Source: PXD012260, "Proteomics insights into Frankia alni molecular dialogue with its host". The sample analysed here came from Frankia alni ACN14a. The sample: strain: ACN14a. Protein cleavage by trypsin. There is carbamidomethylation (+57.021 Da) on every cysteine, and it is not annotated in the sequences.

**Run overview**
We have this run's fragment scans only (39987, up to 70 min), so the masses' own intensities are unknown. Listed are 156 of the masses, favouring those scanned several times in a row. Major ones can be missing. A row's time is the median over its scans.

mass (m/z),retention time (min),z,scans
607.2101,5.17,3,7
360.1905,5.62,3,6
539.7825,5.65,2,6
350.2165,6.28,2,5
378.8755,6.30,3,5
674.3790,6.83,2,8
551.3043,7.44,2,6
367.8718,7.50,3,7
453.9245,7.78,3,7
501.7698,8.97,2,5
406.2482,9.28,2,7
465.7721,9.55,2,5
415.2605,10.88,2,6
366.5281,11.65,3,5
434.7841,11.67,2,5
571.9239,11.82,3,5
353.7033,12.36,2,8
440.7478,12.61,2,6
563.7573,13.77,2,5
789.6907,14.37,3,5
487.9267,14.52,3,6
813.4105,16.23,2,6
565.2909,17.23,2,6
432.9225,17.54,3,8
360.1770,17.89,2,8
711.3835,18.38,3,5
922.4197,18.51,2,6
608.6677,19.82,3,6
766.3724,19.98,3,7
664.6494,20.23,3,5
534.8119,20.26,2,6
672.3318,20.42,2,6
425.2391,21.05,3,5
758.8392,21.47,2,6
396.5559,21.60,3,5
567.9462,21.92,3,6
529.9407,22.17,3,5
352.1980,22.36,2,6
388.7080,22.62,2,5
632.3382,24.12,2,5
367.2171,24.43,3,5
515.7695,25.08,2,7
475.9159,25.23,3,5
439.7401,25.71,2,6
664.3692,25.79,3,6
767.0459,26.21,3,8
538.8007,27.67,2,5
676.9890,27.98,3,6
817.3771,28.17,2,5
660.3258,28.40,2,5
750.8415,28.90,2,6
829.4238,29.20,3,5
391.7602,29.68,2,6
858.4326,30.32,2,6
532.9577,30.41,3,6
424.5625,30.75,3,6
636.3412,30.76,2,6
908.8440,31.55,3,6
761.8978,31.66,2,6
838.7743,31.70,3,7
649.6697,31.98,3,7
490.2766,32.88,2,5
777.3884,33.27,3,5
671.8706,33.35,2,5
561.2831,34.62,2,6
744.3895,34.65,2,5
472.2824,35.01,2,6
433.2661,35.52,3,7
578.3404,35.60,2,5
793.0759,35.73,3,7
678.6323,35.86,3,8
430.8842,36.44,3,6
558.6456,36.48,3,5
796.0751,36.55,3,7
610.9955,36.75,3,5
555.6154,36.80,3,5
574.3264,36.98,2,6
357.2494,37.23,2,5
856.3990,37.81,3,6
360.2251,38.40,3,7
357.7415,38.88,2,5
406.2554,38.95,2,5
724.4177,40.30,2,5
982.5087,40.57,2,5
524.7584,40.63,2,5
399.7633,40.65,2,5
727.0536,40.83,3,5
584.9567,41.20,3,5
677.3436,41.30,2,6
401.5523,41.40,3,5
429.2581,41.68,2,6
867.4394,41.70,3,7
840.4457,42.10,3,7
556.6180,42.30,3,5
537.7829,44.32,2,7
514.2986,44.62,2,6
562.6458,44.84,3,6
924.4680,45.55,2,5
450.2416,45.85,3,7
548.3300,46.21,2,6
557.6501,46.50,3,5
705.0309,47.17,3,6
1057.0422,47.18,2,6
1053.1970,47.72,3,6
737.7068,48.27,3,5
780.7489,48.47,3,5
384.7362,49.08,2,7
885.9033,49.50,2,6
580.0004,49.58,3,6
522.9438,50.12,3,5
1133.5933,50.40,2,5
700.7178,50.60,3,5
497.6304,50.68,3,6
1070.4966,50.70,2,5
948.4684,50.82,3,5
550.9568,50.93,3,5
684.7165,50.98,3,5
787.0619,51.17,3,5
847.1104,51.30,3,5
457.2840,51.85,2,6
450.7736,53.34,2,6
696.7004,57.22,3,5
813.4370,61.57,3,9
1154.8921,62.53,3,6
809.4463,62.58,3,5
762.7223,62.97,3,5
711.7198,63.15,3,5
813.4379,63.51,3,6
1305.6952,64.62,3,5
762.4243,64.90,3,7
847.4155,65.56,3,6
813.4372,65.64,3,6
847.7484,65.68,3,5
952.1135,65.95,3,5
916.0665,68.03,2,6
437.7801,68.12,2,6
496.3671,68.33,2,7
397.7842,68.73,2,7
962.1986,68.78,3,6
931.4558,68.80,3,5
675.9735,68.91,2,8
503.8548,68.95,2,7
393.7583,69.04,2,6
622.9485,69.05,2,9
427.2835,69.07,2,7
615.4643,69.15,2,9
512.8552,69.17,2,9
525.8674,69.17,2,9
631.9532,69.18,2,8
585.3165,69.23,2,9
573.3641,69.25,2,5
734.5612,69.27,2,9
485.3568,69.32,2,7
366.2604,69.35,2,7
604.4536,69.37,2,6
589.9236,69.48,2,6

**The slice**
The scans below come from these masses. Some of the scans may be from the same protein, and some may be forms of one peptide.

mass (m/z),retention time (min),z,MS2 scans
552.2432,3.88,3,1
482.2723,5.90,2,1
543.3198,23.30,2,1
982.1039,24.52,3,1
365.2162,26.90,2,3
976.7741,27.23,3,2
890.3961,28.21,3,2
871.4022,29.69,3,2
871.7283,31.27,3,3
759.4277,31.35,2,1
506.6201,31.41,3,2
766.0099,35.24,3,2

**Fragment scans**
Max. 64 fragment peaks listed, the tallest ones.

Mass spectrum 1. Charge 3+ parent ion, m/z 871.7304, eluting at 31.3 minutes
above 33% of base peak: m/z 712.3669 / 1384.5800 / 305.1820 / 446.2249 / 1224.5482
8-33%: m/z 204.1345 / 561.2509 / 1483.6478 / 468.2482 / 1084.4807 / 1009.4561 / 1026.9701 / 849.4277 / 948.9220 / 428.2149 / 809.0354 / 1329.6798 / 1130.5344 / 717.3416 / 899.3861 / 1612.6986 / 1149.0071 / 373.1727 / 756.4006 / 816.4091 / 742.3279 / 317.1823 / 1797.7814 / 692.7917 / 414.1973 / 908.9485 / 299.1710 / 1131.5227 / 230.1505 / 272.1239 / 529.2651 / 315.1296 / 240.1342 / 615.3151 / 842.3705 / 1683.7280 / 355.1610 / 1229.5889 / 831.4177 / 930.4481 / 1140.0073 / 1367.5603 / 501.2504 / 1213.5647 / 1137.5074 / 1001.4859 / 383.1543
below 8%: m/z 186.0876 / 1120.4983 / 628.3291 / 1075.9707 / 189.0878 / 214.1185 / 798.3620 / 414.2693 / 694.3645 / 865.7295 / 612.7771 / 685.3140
Peak assignments: y2 (204.1345), y3 (305.1820), y4 (468.2482), y5 (615.3151), y6 (712.3669), y7 (849.4277), y8 (1009.4561), y9 (1137.5074), y10 (1224.5482), y10++ (612.7771), y11 (1384.5800), y11++ (692.7917), y12 (1483.6478), y12++ (742.3279), y13 (1612.6986), y14 (1683.7280), y14++ (842.3705), y15 (1797.7814), y15++ (899.3861), y16++ (948.9220), y18++ (1026.9701), y19++ (1084.4807), y20++ (1149.0071), y21+++ (809.0354), b2 (189.0878), b3 (317.1823), b4 (446.2249), b5 (561.2509), b7 (717.3416), b8 (816.4091), b9 (930.4481), b10 (1001.4859), b10++ (501.2504), b11 (1130.5344), y7-H2O (831.4177), y9-NH3 (1120.4983), y11-NH3 (1367.5603), y19-NH3++ (1075.9707), y20-H2O++ (1140.0073), b3-H2O (299.1710), b4-H2O (428.2149), b5-H2O++ (272.1239), prec-H2O+++ (865.7295), int(NA) (186.0876), int(VN) (214.1185), int(TK) (230.1505), int(NAE) (315.1296), int(KEN[Deamidated]-H2O) (355.1610), int(KEN[Deamidated]) (373.1727), int(VNAE) (414.1973)
Sequence: STKEN[Deamidated]GVVNAEVCSQCHPFYTGK 0.99

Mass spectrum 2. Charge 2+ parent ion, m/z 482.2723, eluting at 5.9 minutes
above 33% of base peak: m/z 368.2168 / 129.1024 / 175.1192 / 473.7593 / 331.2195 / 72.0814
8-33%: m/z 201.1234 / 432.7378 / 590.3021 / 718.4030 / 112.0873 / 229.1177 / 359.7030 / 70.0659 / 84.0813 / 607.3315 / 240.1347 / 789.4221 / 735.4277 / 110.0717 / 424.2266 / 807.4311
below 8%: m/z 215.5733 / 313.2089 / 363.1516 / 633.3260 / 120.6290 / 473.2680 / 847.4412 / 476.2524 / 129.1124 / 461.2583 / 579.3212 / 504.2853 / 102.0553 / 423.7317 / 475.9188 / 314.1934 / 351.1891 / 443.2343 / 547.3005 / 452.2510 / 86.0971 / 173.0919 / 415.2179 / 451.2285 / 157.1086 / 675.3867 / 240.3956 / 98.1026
Peak assignments: y1 (175.1192), y2 (331.2195), y4 (607.3315), y5 (735.4277), y5++ (368.2168), y6++ (432.7378), b2 (229.1177), b4 (504.2853), b5 (633.3260), b6 (789.4221), y1-H2O (157.1086), y2-H2O (313.2089), y2-NH3 (314.1934), y3-NH3 (443.2343), y4-NH3 (590.3021), y5-NH3 (718.4030), y5-NH3++ (359.7030), y6-NH3 (847.4412), y6-H2O++ (423.7317), y6-NH3++ (424.2266), a2 (201.1234), prec-H2O++ (473.2680), prec-NH3++ (473.7593), immonium V (72.0814), immonium K-NH3 (84.0813), immonium E (102.0553), immonium R-NH3 (112.0873), immonium R (129.1124)
Sequence: VEKFERR 0.99

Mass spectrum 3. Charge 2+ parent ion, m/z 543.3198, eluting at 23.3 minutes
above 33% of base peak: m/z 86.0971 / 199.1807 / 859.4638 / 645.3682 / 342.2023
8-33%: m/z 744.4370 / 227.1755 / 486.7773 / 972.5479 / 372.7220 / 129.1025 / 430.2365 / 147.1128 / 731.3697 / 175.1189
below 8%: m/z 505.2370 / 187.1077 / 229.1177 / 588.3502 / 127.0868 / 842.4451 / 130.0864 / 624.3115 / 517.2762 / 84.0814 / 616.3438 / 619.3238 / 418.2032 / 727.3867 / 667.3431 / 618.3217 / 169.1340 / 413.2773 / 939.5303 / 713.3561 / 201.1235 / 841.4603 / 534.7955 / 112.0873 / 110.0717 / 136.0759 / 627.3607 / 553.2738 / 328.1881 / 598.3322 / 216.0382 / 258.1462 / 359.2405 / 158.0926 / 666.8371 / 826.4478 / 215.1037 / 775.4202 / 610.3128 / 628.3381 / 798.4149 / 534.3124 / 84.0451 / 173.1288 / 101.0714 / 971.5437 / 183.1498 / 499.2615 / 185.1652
Peak assignments: y1 (147.1128), y5 (588.3502), y6 (645.3682), y7 (744.4370), y7++ (372.7220), y8 (859.4638), y8++ (430.2365), y9 (972.5479), y9++ (486.7773), b2 (227.1755), b3 (342.2023), b9 (939.5303), y1-H2O (129.1025), y1-NH3 (130.0864), y2-H2O (258.1462), y6-H2O (627.3607), y6-NH3 (628.3381), y8-H2O (841.4603), y8-NH3 (842.4451), a2 (199.1807), prec-H2O++ (534.3124), int(DV-CO) (187.1077), int(LD-CO) (201.1235), int(DV) (215.1037), int(LD) (229.1177), int(LDV) (328.1881), immonium E-H2O (84.0451), immonium K-NH3 (84.0814), immonium L/I (86.0971), immonium R-NH3 (112.0873)
Sequence: ILDVGGRVEK 0.99

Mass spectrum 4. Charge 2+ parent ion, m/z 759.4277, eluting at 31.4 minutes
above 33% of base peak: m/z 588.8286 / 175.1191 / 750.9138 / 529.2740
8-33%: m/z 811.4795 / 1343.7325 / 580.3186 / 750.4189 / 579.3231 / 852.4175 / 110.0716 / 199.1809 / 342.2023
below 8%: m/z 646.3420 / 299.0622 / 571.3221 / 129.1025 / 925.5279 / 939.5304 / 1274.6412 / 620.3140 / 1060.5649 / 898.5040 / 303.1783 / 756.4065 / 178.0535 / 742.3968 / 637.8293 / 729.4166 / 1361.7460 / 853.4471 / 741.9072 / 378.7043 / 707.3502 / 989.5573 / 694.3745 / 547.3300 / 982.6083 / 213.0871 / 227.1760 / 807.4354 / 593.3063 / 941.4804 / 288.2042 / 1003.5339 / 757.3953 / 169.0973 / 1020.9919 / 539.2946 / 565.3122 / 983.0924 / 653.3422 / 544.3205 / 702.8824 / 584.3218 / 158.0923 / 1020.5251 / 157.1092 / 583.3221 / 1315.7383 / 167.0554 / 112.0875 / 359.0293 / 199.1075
Relative to scan 3, this peptide measures about 432.22 Da heavier. Recurring here: scan 3's b2, b3 and b9. Shifted by that mass, divided by the ion's charge: that scan's y1 to 579.3231 (y4 here), y7++ to 588.8286 (y10++ here), y8++ to 646.3420 (y11++ here), y9++ to 702.8824 (y12++ here).
Peak assignments: y1 (175.1191), y4 (579.3231), y6 (807.4354), y9++ (539.2946), y10++ (588.8286), y11++ (646.3420), y12++ (702.8824), b2 (227.1760), b3 (342.2023), b9 (939.5304), b12 (1343.7325), y1-H2O (157.1092), y1-NH3 (158.0923), y8-NH3 (1003.5339), y10-NH3++ (580.3186), y11-NH3 (1274.6412), y11-NH3++ (637.8293), a2 (199.1809), a12 (1315.7383), prec-H2O++ (750.4189), prec-NH3++ (750.9138), immonium R-NH3 (112.0875)
Sequence: ILDVGGRVEKFER 0.99

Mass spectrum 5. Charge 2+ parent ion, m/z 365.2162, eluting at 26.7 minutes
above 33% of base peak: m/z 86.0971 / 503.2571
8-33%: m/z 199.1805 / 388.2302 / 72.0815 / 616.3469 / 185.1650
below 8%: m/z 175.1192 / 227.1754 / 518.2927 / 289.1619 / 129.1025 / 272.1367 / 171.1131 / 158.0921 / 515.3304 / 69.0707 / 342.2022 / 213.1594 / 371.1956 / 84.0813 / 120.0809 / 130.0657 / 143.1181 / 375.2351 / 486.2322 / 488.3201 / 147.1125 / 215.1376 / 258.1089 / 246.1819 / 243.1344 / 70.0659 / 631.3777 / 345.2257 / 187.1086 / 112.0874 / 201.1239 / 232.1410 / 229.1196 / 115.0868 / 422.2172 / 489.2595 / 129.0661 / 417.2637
Against scan 3, the neutral mass is about 356.21 Da lighter. The peaks in common include scan 3's b2 and b3. Moved by the same mass: that scan's y5 to 232.1410 (y2 here), y6 to 289.1619 (y3 here), y7 to 388.2302 (y4 here), y8 to 503.2571 (y5 here), y9 to 616.3469 (y6 here).
Peak assignments: y1 (175.1192), y2 (232.1410), y3 (289.1619), y4 (388.2302), y5 (503.2571), y6 (616.3469), b2 (227.1754), b3 (342.2022), y1-NH3 (158.0921), y3-NH3 (272.1367), y5-NH3 (486.2322), a2 (199.1805), int(LD-CO) (201.1239), int(LD) (229.1196), immonium V (72.0815), immonium L/I (86.0971), immonium R-NH3 (112.0874)
Sequence: ILDVGGR 0.99

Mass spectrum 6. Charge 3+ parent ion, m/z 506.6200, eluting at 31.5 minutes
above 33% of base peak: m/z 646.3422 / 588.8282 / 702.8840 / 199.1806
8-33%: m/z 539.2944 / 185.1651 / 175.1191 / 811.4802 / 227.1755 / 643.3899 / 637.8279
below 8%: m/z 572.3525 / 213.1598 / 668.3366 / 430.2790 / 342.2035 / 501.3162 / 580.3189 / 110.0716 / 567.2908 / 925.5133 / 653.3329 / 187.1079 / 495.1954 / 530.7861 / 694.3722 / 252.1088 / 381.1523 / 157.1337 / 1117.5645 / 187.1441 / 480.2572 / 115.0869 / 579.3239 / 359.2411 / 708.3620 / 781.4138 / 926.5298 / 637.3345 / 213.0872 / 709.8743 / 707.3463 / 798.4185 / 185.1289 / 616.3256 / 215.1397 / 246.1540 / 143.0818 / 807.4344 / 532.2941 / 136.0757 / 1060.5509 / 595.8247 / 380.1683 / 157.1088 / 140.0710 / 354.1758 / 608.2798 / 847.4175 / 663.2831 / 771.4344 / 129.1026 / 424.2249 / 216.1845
The same neutral mass as scan 4, in a different charge state and at about the same time. Shared peaks include that scan's b3, y1, y4, y6, y9++, y10++, y11++ and y12++.
Peak assignments: y1 (175.1191), y4 (579.3239), y5 (708.3620), y6 (807.4344), y9++ (539.2944), y10++ (588.8282), y11++ (646.3422), y12++ (702.8840), b2 (227.1755), b3 (342.2035), y1-H2O (157.1088), y9-NH3 (1060.5509), y9-NH3++ (530.7861), y10-NH3++ (580.3189), y11-H2O++ (637.3345), y11-NH3++ (637.8279), y12-NH3++ (694.3722), a2 (199.1806)
Sequence: ILDVGGRVEKFER 0.99

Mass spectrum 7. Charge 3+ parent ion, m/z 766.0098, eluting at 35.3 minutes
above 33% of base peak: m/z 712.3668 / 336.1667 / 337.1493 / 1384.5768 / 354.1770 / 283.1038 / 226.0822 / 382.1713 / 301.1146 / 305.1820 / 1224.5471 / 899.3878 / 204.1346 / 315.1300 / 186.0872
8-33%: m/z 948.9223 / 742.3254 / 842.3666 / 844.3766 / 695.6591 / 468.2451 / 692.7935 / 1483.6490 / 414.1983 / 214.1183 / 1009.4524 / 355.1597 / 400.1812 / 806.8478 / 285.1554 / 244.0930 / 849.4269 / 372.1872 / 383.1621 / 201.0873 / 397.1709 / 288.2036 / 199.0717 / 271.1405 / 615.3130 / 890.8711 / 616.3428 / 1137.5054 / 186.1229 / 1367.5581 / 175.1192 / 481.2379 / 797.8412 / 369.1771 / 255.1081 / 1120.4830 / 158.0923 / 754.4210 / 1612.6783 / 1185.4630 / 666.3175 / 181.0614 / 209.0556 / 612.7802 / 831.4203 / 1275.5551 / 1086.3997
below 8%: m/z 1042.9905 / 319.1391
Compared with scan 1, the neutral mass is about 317.16 Da lighter. Shared peaks include that scan's y11, y11++, y12, y12++, y13, y14++, y15++ and y16++. Moved by the same mass: scan 1's b5 to 244.0930 (b2 here), b7 to 400.1812 (b4 here).
Peak assignments: y2 (204.1346), y3 (305.1820), y4 (468.2451), y5 (615.3130), y6 (712.3668), y7 (849.4269), y8 (1009.4524), y9 (1137.5054), y10 (1224.5471), y10++ (612.7802), y11 (1384.5768), y11++ (692.7935), y12 (1483.6490), y12++ (742.3254), y13 (1612.6783), y13++ (806.8478), y14++ (842.3666), y15++ (899.3878), y16++ (948.9223), b2 (244.0930), b3 (301.1146), b4 (400.1812), y2-H2O (186.1229), y7-H2O (831.4203), y9-NH3 (1120.4830), y11-NH3 (1367.5581), y13-H2O++ (797.8412), y15-NH3++ (890.8711), b2-H2O (226.0822), b3-H2O (283.1038), b4-H2O (382.1713), b5-H2O (481.2379), b7-H2O (666.3175), a4 (372.1872), int(NA-CO) (158.0923), int(NA) (186.0872), int(AE) (201.0873), int(VN) (214.1183), int(NGV) (271.1405), int(VNA) (285.1554), int(NAE) (315.1300), int(VNAE) (414.1983)
Sequence: ENGVVNAEVCSQCHPFYTGK 0.99

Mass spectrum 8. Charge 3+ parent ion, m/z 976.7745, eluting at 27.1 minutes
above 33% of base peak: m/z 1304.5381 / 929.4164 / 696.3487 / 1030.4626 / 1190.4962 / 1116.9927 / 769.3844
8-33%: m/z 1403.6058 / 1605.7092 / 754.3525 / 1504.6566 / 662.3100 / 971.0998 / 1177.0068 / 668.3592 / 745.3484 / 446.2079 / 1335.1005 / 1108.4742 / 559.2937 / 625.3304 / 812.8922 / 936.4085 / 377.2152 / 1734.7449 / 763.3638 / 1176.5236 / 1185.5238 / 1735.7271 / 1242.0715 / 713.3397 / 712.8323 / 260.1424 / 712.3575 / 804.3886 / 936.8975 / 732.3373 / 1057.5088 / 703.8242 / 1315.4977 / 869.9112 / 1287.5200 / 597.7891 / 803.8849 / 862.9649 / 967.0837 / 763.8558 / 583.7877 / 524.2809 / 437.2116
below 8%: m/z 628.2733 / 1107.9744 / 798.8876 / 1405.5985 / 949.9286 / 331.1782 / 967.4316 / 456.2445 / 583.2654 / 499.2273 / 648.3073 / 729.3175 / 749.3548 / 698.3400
Peak assignments: y3 (377.2152), y4 (524.2809), y5 (625.3304), y6 (712.3575), y7 (769.3844), y8 (929.4164), y9 (1030.4626), y10 (1190.4962), y11 (1304.5381), y12 (1403.6058), y13 (1504.6566), y14 (1605.7092), y15 (1734.7449), y16++ (936.4085), y19++ (1116.9927), y20++ (1185.5238), y21++ (1242.0715), y23++ (1335.1005), b2 (260.1424), b3 (331.1782), b4 (446.2079), b5 (559.2937), b6 (696.3487), b9 (1057.5088), b10++ (597.7891), b11++ (662.3100), b12++ (712.8323), b13++ (763.3638), b14++ (812.8922), b15++ (869.9112), b16++ (949.9286), y11-NH3 (1287.5200), y19-H2O++ (1107.9744), y19-NH3++ (1108.4742), y20-H2O++ (1176.5236), y20-NH3++ (1177.0068), b12-H2O++ (703.8242), b13-H2O++ (754.3525), b14-H2O++ (803.8849), b14-NH3++ (804.3886), a6 (668.3592), prec-NH3+++ (971.0998), int(ADIH) (437.2116), int(HPTY) (499.2273), int(PTYHE) (628.2733), int(PTYHET) (729.3175), b12++ isotope (713.3397)
Sequence: MKADIHPTYHETTVNCTCGSTFTTR 0.99

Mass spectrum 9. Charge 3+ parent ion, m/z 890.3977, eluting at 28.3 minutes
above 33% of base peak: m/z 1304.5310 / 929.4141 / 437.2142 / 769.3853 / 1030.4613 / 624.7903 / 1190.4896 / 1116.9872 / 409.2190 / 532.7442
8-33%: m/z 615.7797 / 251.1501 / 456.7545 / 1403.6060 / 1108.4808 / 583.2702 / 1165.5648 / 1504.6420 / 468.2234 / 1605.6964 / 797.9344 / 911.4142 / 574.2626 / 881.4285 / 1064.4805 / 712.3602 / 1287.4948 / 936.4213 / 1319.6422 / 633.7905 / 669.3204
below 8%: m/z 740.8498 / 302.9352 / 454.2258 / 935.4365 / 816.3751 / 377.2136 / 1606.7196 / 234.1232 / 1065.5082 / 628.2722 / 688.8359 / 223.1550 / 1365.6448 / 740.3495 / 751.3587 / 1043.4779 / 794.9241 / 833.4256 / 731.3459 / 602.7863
Against scan 8, the neutral mass is about 259.13 Da lighter. Recurring here: scan 8's y8, y9, y10, y11, y12, y13, y14 and y19++. Moved by the same mass, divided by the ion's charge: that scan's b6 to 437.2142 (b4 here), b10++ to 468.2234 (b8++ here), b11++ to 532.7442 (b9++ here), b12++ to 583.2702 (b10++ here), b13++ to 633.7905 (b11++ here).
Peak assignments: y3 (377.2136), y6 (712.3602), y7 (769.3853), y8 (929.4141), y9 (1030.4613), y10 (1190.4896), y11 (1304.5310), y12 (1403.6060), y13 (1504.6420), y14 (1605.6964), y19++ (1116.9872), b4 (437.2142), b8 (935.4365), b8++ (468.2234), b9 (1064.4805), b9++ (532.7442), b10++ (583.2702), b11++ (633.7905), b12 (1365.6448), b13++ (740.3495), y8-H2O (911.4142), y11-NH3 (1287.4948), y19-NH3++ (1108.4808), b10-H2O++ (574.2626), b11-H2O++ (624.7903), b13-H2O++ (731.3459), a4 (409.2190), int(IH-CO) (223.1550), int(IH) (251.1501), int(PTYHE) (628.2722), b13++ isotope (740.8498)
Sequence: ADIHPTYHETTVNCTCGSTFTTR 0.99

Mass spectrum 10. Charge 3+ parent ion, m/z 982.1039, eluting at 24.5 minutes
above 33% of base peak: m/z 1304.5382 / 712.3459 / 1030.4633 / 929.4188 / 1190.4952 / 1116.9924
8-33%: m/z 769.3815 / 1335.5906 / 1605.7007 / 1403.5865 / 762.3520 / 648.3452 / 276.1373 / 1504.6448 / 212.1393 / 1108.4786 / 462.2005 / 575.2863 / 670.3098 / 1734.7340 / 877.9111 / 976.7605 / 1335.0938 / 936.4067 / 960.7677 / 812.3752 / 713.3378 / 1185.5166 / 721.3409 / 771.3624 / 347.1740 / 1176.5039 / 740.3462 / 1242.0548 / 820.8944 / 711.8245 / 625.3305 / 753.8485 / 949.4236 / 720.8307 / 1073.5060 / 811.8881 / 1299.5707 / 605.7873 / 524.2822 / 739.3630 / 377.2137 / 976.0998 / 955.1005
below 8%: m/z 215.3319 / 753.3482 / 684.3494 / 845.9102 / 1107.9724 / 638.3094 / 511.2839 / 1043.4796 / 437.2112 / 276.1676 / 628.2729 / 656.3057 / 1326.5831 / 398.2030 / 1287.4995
Against scan 8, this peptide measures about 15.99 Da heavier. Recurring here: scan 8's y11, y12, y13, y14, y15, y16++, y20++ and y21++. Moved by the same mass: scan 8's b2 to 276.1373, b3 to 347.1740, b4 to 462.2005, b5 to 575.2863, b6 to 712.3459.
Peak assignments: y2 (276.1676), y3 (377.2137), y4 (524.2822), y5 (625.3305), y7 (769.3815), y8 (929.4188), y9 (1030.4633), y10 (1190.4952), y11 (1304.5382), y12 (1403.5865), y13 (1504.6448), y14 (1605.7007), y15 (1734.7340), y16++ (936.4067), y20++ (1185.5166), y21++ (1242.0548), y22++ (1299.5707), b2 (276.1373), b3 (347.1740), b4 (462.2005), b5 (575.2863), b6 (712.3459), b9 (1073.5060), b10++ (605.7873), b11++ (670.3098), b12++ (720.8307), b13++ (771.3624), b14++ (820.8944), b15++ (877.9111), b19++ (1116.9924), b23++ (1335.0938), y11-NH3 (1287.4995), y20-H2O++ (1176.5039), b2-CH4SO (212.1393), b4-CH4SO (398.2030), b5-CH4SO (511.2839), b6-CH4SO (648.3452), b12-H2O++ (711.8245), b13-H2O++ (762.3520), b14-H2O++ (811.8881), b14-NH3++ (812.3752), b16-NH3++ (949.4236), b19-H2O++ (1107.9724), b19-NH3++ (1108.4786), a6 (684.3494), prec-CH4SO+++ (960.7677), prec-H2O+++ (976.0998), int(ADIH) (437.2112), int(PTYHE) (628.2729), b23++ isotope (1335.5906)
Sequence: M[Oxidation]KADIHPTYHETTVNCTCGSTFTTR 0.99

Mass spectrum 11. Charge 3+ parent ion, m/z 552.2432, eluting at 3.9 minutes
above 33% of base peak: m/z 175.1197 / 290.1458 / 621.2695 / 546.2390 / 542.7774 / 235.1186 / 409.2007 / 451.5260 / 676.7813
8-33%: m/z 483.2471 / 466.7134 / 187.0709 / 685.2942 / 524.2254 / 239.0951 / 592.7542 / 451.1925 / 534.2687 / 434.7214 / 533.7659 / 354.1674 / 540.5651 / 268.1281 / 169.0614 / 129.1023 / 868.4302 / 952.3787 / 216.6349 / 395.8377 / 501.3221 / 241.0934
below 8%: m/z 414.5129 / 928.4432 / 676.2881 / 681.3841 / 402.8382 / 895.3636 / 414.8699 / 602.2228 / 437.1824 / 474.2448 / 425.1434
Peak assignments: y1 (175.1197), y2 (290.1458), y7++ (409.2007), y8++ (466.7134), y9++ (524.2254), y10++ (592.7542), y11++ (621.2695), y12++ (685.2942), b2 (187.0709), b9 (895.3636), y12-H2O++ (676.2881), y12-NH3++ (676.7813), b2-H2O (169.0614), b3-H2O (268.1281), prec-H2O+++ (546.2390), int(GHDD) (425.1434)
Sequence: EGVQGHDDGQARDDR 0.99

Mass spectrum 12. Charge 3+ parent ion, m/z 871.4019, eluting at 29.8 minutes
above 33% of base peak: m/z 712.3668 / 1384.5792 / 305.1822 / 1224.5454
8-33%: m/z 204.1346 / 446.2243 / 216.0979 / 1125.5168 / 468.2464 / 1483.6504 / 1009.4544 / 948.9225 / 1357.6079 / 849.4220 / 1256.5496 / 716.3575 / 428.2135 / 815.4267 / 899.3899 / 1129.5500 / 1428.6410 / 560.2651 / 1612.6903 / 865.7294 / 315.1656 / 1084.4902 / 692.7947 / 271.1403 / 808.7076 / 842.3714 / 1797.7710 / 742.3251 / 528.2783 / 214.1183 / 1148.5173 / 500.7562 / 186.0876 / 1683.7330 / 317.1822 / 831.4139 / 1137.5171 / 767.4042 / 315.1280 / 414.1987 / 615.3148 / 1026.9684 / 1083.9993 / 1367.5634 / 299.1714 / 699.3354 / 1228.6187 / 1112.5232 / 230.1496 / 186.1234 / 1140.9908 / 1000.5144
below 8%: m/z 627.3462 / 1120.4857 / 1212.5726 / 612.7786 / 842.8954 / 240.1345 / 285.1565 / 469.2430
Relative to scan 1, the neutral mass is about 0.99 Da lighter. The peaks in common include scan 1's y12++, y13, y14, y14++, y15, y15++, y16++ and y18++. Shifted by that mass, divided by the ion's charge: that scan's b5 to 560.2651, b7 to 716.3575, b8 to 815.4267, b10 to 1000.5144, b10++ to 500.7562.
Peak assignments: y2 (204.1346), y3 (305.1822), y4 (468.2464), y5 (615.3148), y6 (712.3668), y7 (849.4220), y8 (1009.4544), y9 (1137.5171), y10 (1224.5454), y10++ (612.7786), y11 (1384.5792), y11++ (692.7947), y12 (1483.6504), y12++ (742.3251), y13 (1612.6903), y14 (1683.7330), y14++ (842.3714), y15 (1797.7710), y15++ (899.3899), y16++ (948.9225), y18++ (1026.9684), y19++ (1083.9993), y20++ (1148.5173), y21+++ (808.7076), b3 (317.1822), b4 (446.2243), b5 (560.2651), b7 (716.3575), b8 (815.4267), b10 (1000.5144), b10++ (500.7562), b11 (1129.5500), b12 (1228.6187), y2-H2O (186.1234), y7-H2O (831.4139), y9-NH3 (1120.4857), y11-NH3 (1367.5634), b3-H2O (299.1714), b4-H2O (428.2135), b7-NH3 (699.3354), b11-NH3 (1112.5232), prec-NH3+++ (865.7294), int(NA) (186.0876), int(VN) (214.1183), int(SQ) (216.0979), int(TK) (230.1496), int(NGV) (271.1403), int(VNA) (285.1565), int(NAE) (315.1280), int(VNAE) (414.1987)
Sequence: STKENGVVNAEVCSQCHPFYTGK 0.99

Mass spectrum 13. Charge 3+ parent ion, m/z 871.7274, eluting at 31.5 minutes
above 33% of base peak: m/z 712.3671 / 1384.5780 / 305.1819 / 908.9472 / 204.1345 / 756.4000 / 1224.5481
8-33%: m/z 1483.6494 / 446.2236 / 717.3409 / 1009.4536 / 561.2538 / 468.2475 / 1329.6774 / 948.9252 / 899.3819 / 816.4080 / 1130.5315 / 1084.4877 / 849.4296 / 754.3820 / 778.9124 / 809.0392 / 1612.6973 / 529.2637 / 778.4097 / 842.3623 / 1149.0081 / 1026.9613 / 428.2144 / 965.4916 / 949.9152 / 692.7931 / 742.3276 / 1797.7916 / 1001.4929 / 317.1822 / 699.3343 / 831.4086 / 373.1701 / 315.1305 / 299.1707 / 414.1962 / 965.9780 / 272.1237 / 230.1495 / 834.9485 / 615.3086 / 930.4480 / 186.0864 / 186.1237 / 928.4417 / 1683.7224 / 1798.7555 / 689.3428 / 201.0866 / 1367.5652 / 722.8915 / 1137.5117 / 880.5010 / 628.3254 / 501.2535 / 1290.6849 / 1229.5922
The same precursor as scan 1 and at about the same time. Recurring here: that scan's y14++, y15, y15++, y16++, y18++, y19++, y20++ and y21+++.
Peak assignments: y2 (204.1345), y3 (305.1819), y4 (468.2475), y5 (615.3086), y6 (712.3671), y7 (849.4296), y8 (1009.4536), y9 (1137.5117), y10 (1224.5481), y11 (1384.5780), y11++ (692.7931), y12 (1483.6494), y12++ (742.3276), y13 (1612.6973), y14 (1683.7224), y14++ (842.3623), y15 (1797.7916), y15++ (899.3819), y16++ (948.9252), y18++ (1026.9613), y19++ (1084.4877), y20++ (1149.0081), y21+++ (809.0392), b3 (317.1822), b4 (446.2236), b5 (561.2538), b7 (717.3409), b8 (816.4080), b9 (930.4480), b10 (1001.4929), b10++ (501.2535), b11 (1130.5315), b12 (1229.5922), y2-H2O (186.1237), y7-H2O (831.4086), y11-NH3 (1367.5652), b3-H2O (299.1707), b4-H2O (428.2144), b5-H2O++ (272.1237), b7-H2O (699.3343), a7 (689.3428), int(NA) (186.0864), int(AE) (201.0866), int(TK) (230.1495), int(NAE) (315.1305), int(KEN[Deamidated]) (373.1701), int(VNAE) (414.1962)
Sequence: STKEN[Deamidated]GVVNAEVCSQCHPFYTGK 0.99

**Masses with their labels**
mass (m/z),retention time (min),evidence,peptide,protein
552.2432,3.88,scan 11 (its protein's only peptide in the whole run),EGVQGHDDGQARDDR,DUF952 domain-containing protein (Q0RCR3) (rests on one peptide)
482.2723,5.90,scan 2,VEKFERR,rpmE
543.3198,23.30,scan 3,ILDVGGRVEK,rpmE
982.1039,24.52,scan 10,M[Oxidation]KADIHPTYHETTVNCTCGSTFTTR,rpmE
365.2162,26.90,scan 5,ILDVGGR,rpmE
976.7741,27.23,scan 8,MKADIHPTYHETTVNCTCGSTFTTR,rpmE
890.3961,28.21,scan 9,ADIHPTYHETTVNCTCGSTFTTR,rpmE
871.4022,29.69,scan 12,STKENGVVNAEVCSQCHPFYTGK,rpmE
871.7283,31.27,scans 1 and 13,STKEN[Deamidated]GVVNAEVCSQCHPFYTGK,rpmE
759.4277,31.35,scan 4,ILDVGGRVEKFER,rpmE
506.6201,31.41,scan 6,ILDVGGRVEKFER,rpmE
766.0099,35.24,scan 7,ENGVVNAEVCSQCHPFYTGK,rpmE

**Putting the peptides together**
- Scans 1, 2, 3, 4, 5, 6, 7, 8, 9, 10, 12 and 13: 8 peptides of Large ribosomal subunit protein bL31 (rpmE, Q0RD99). These scans cover residues 1-48 and 51-64 of its 78 residues.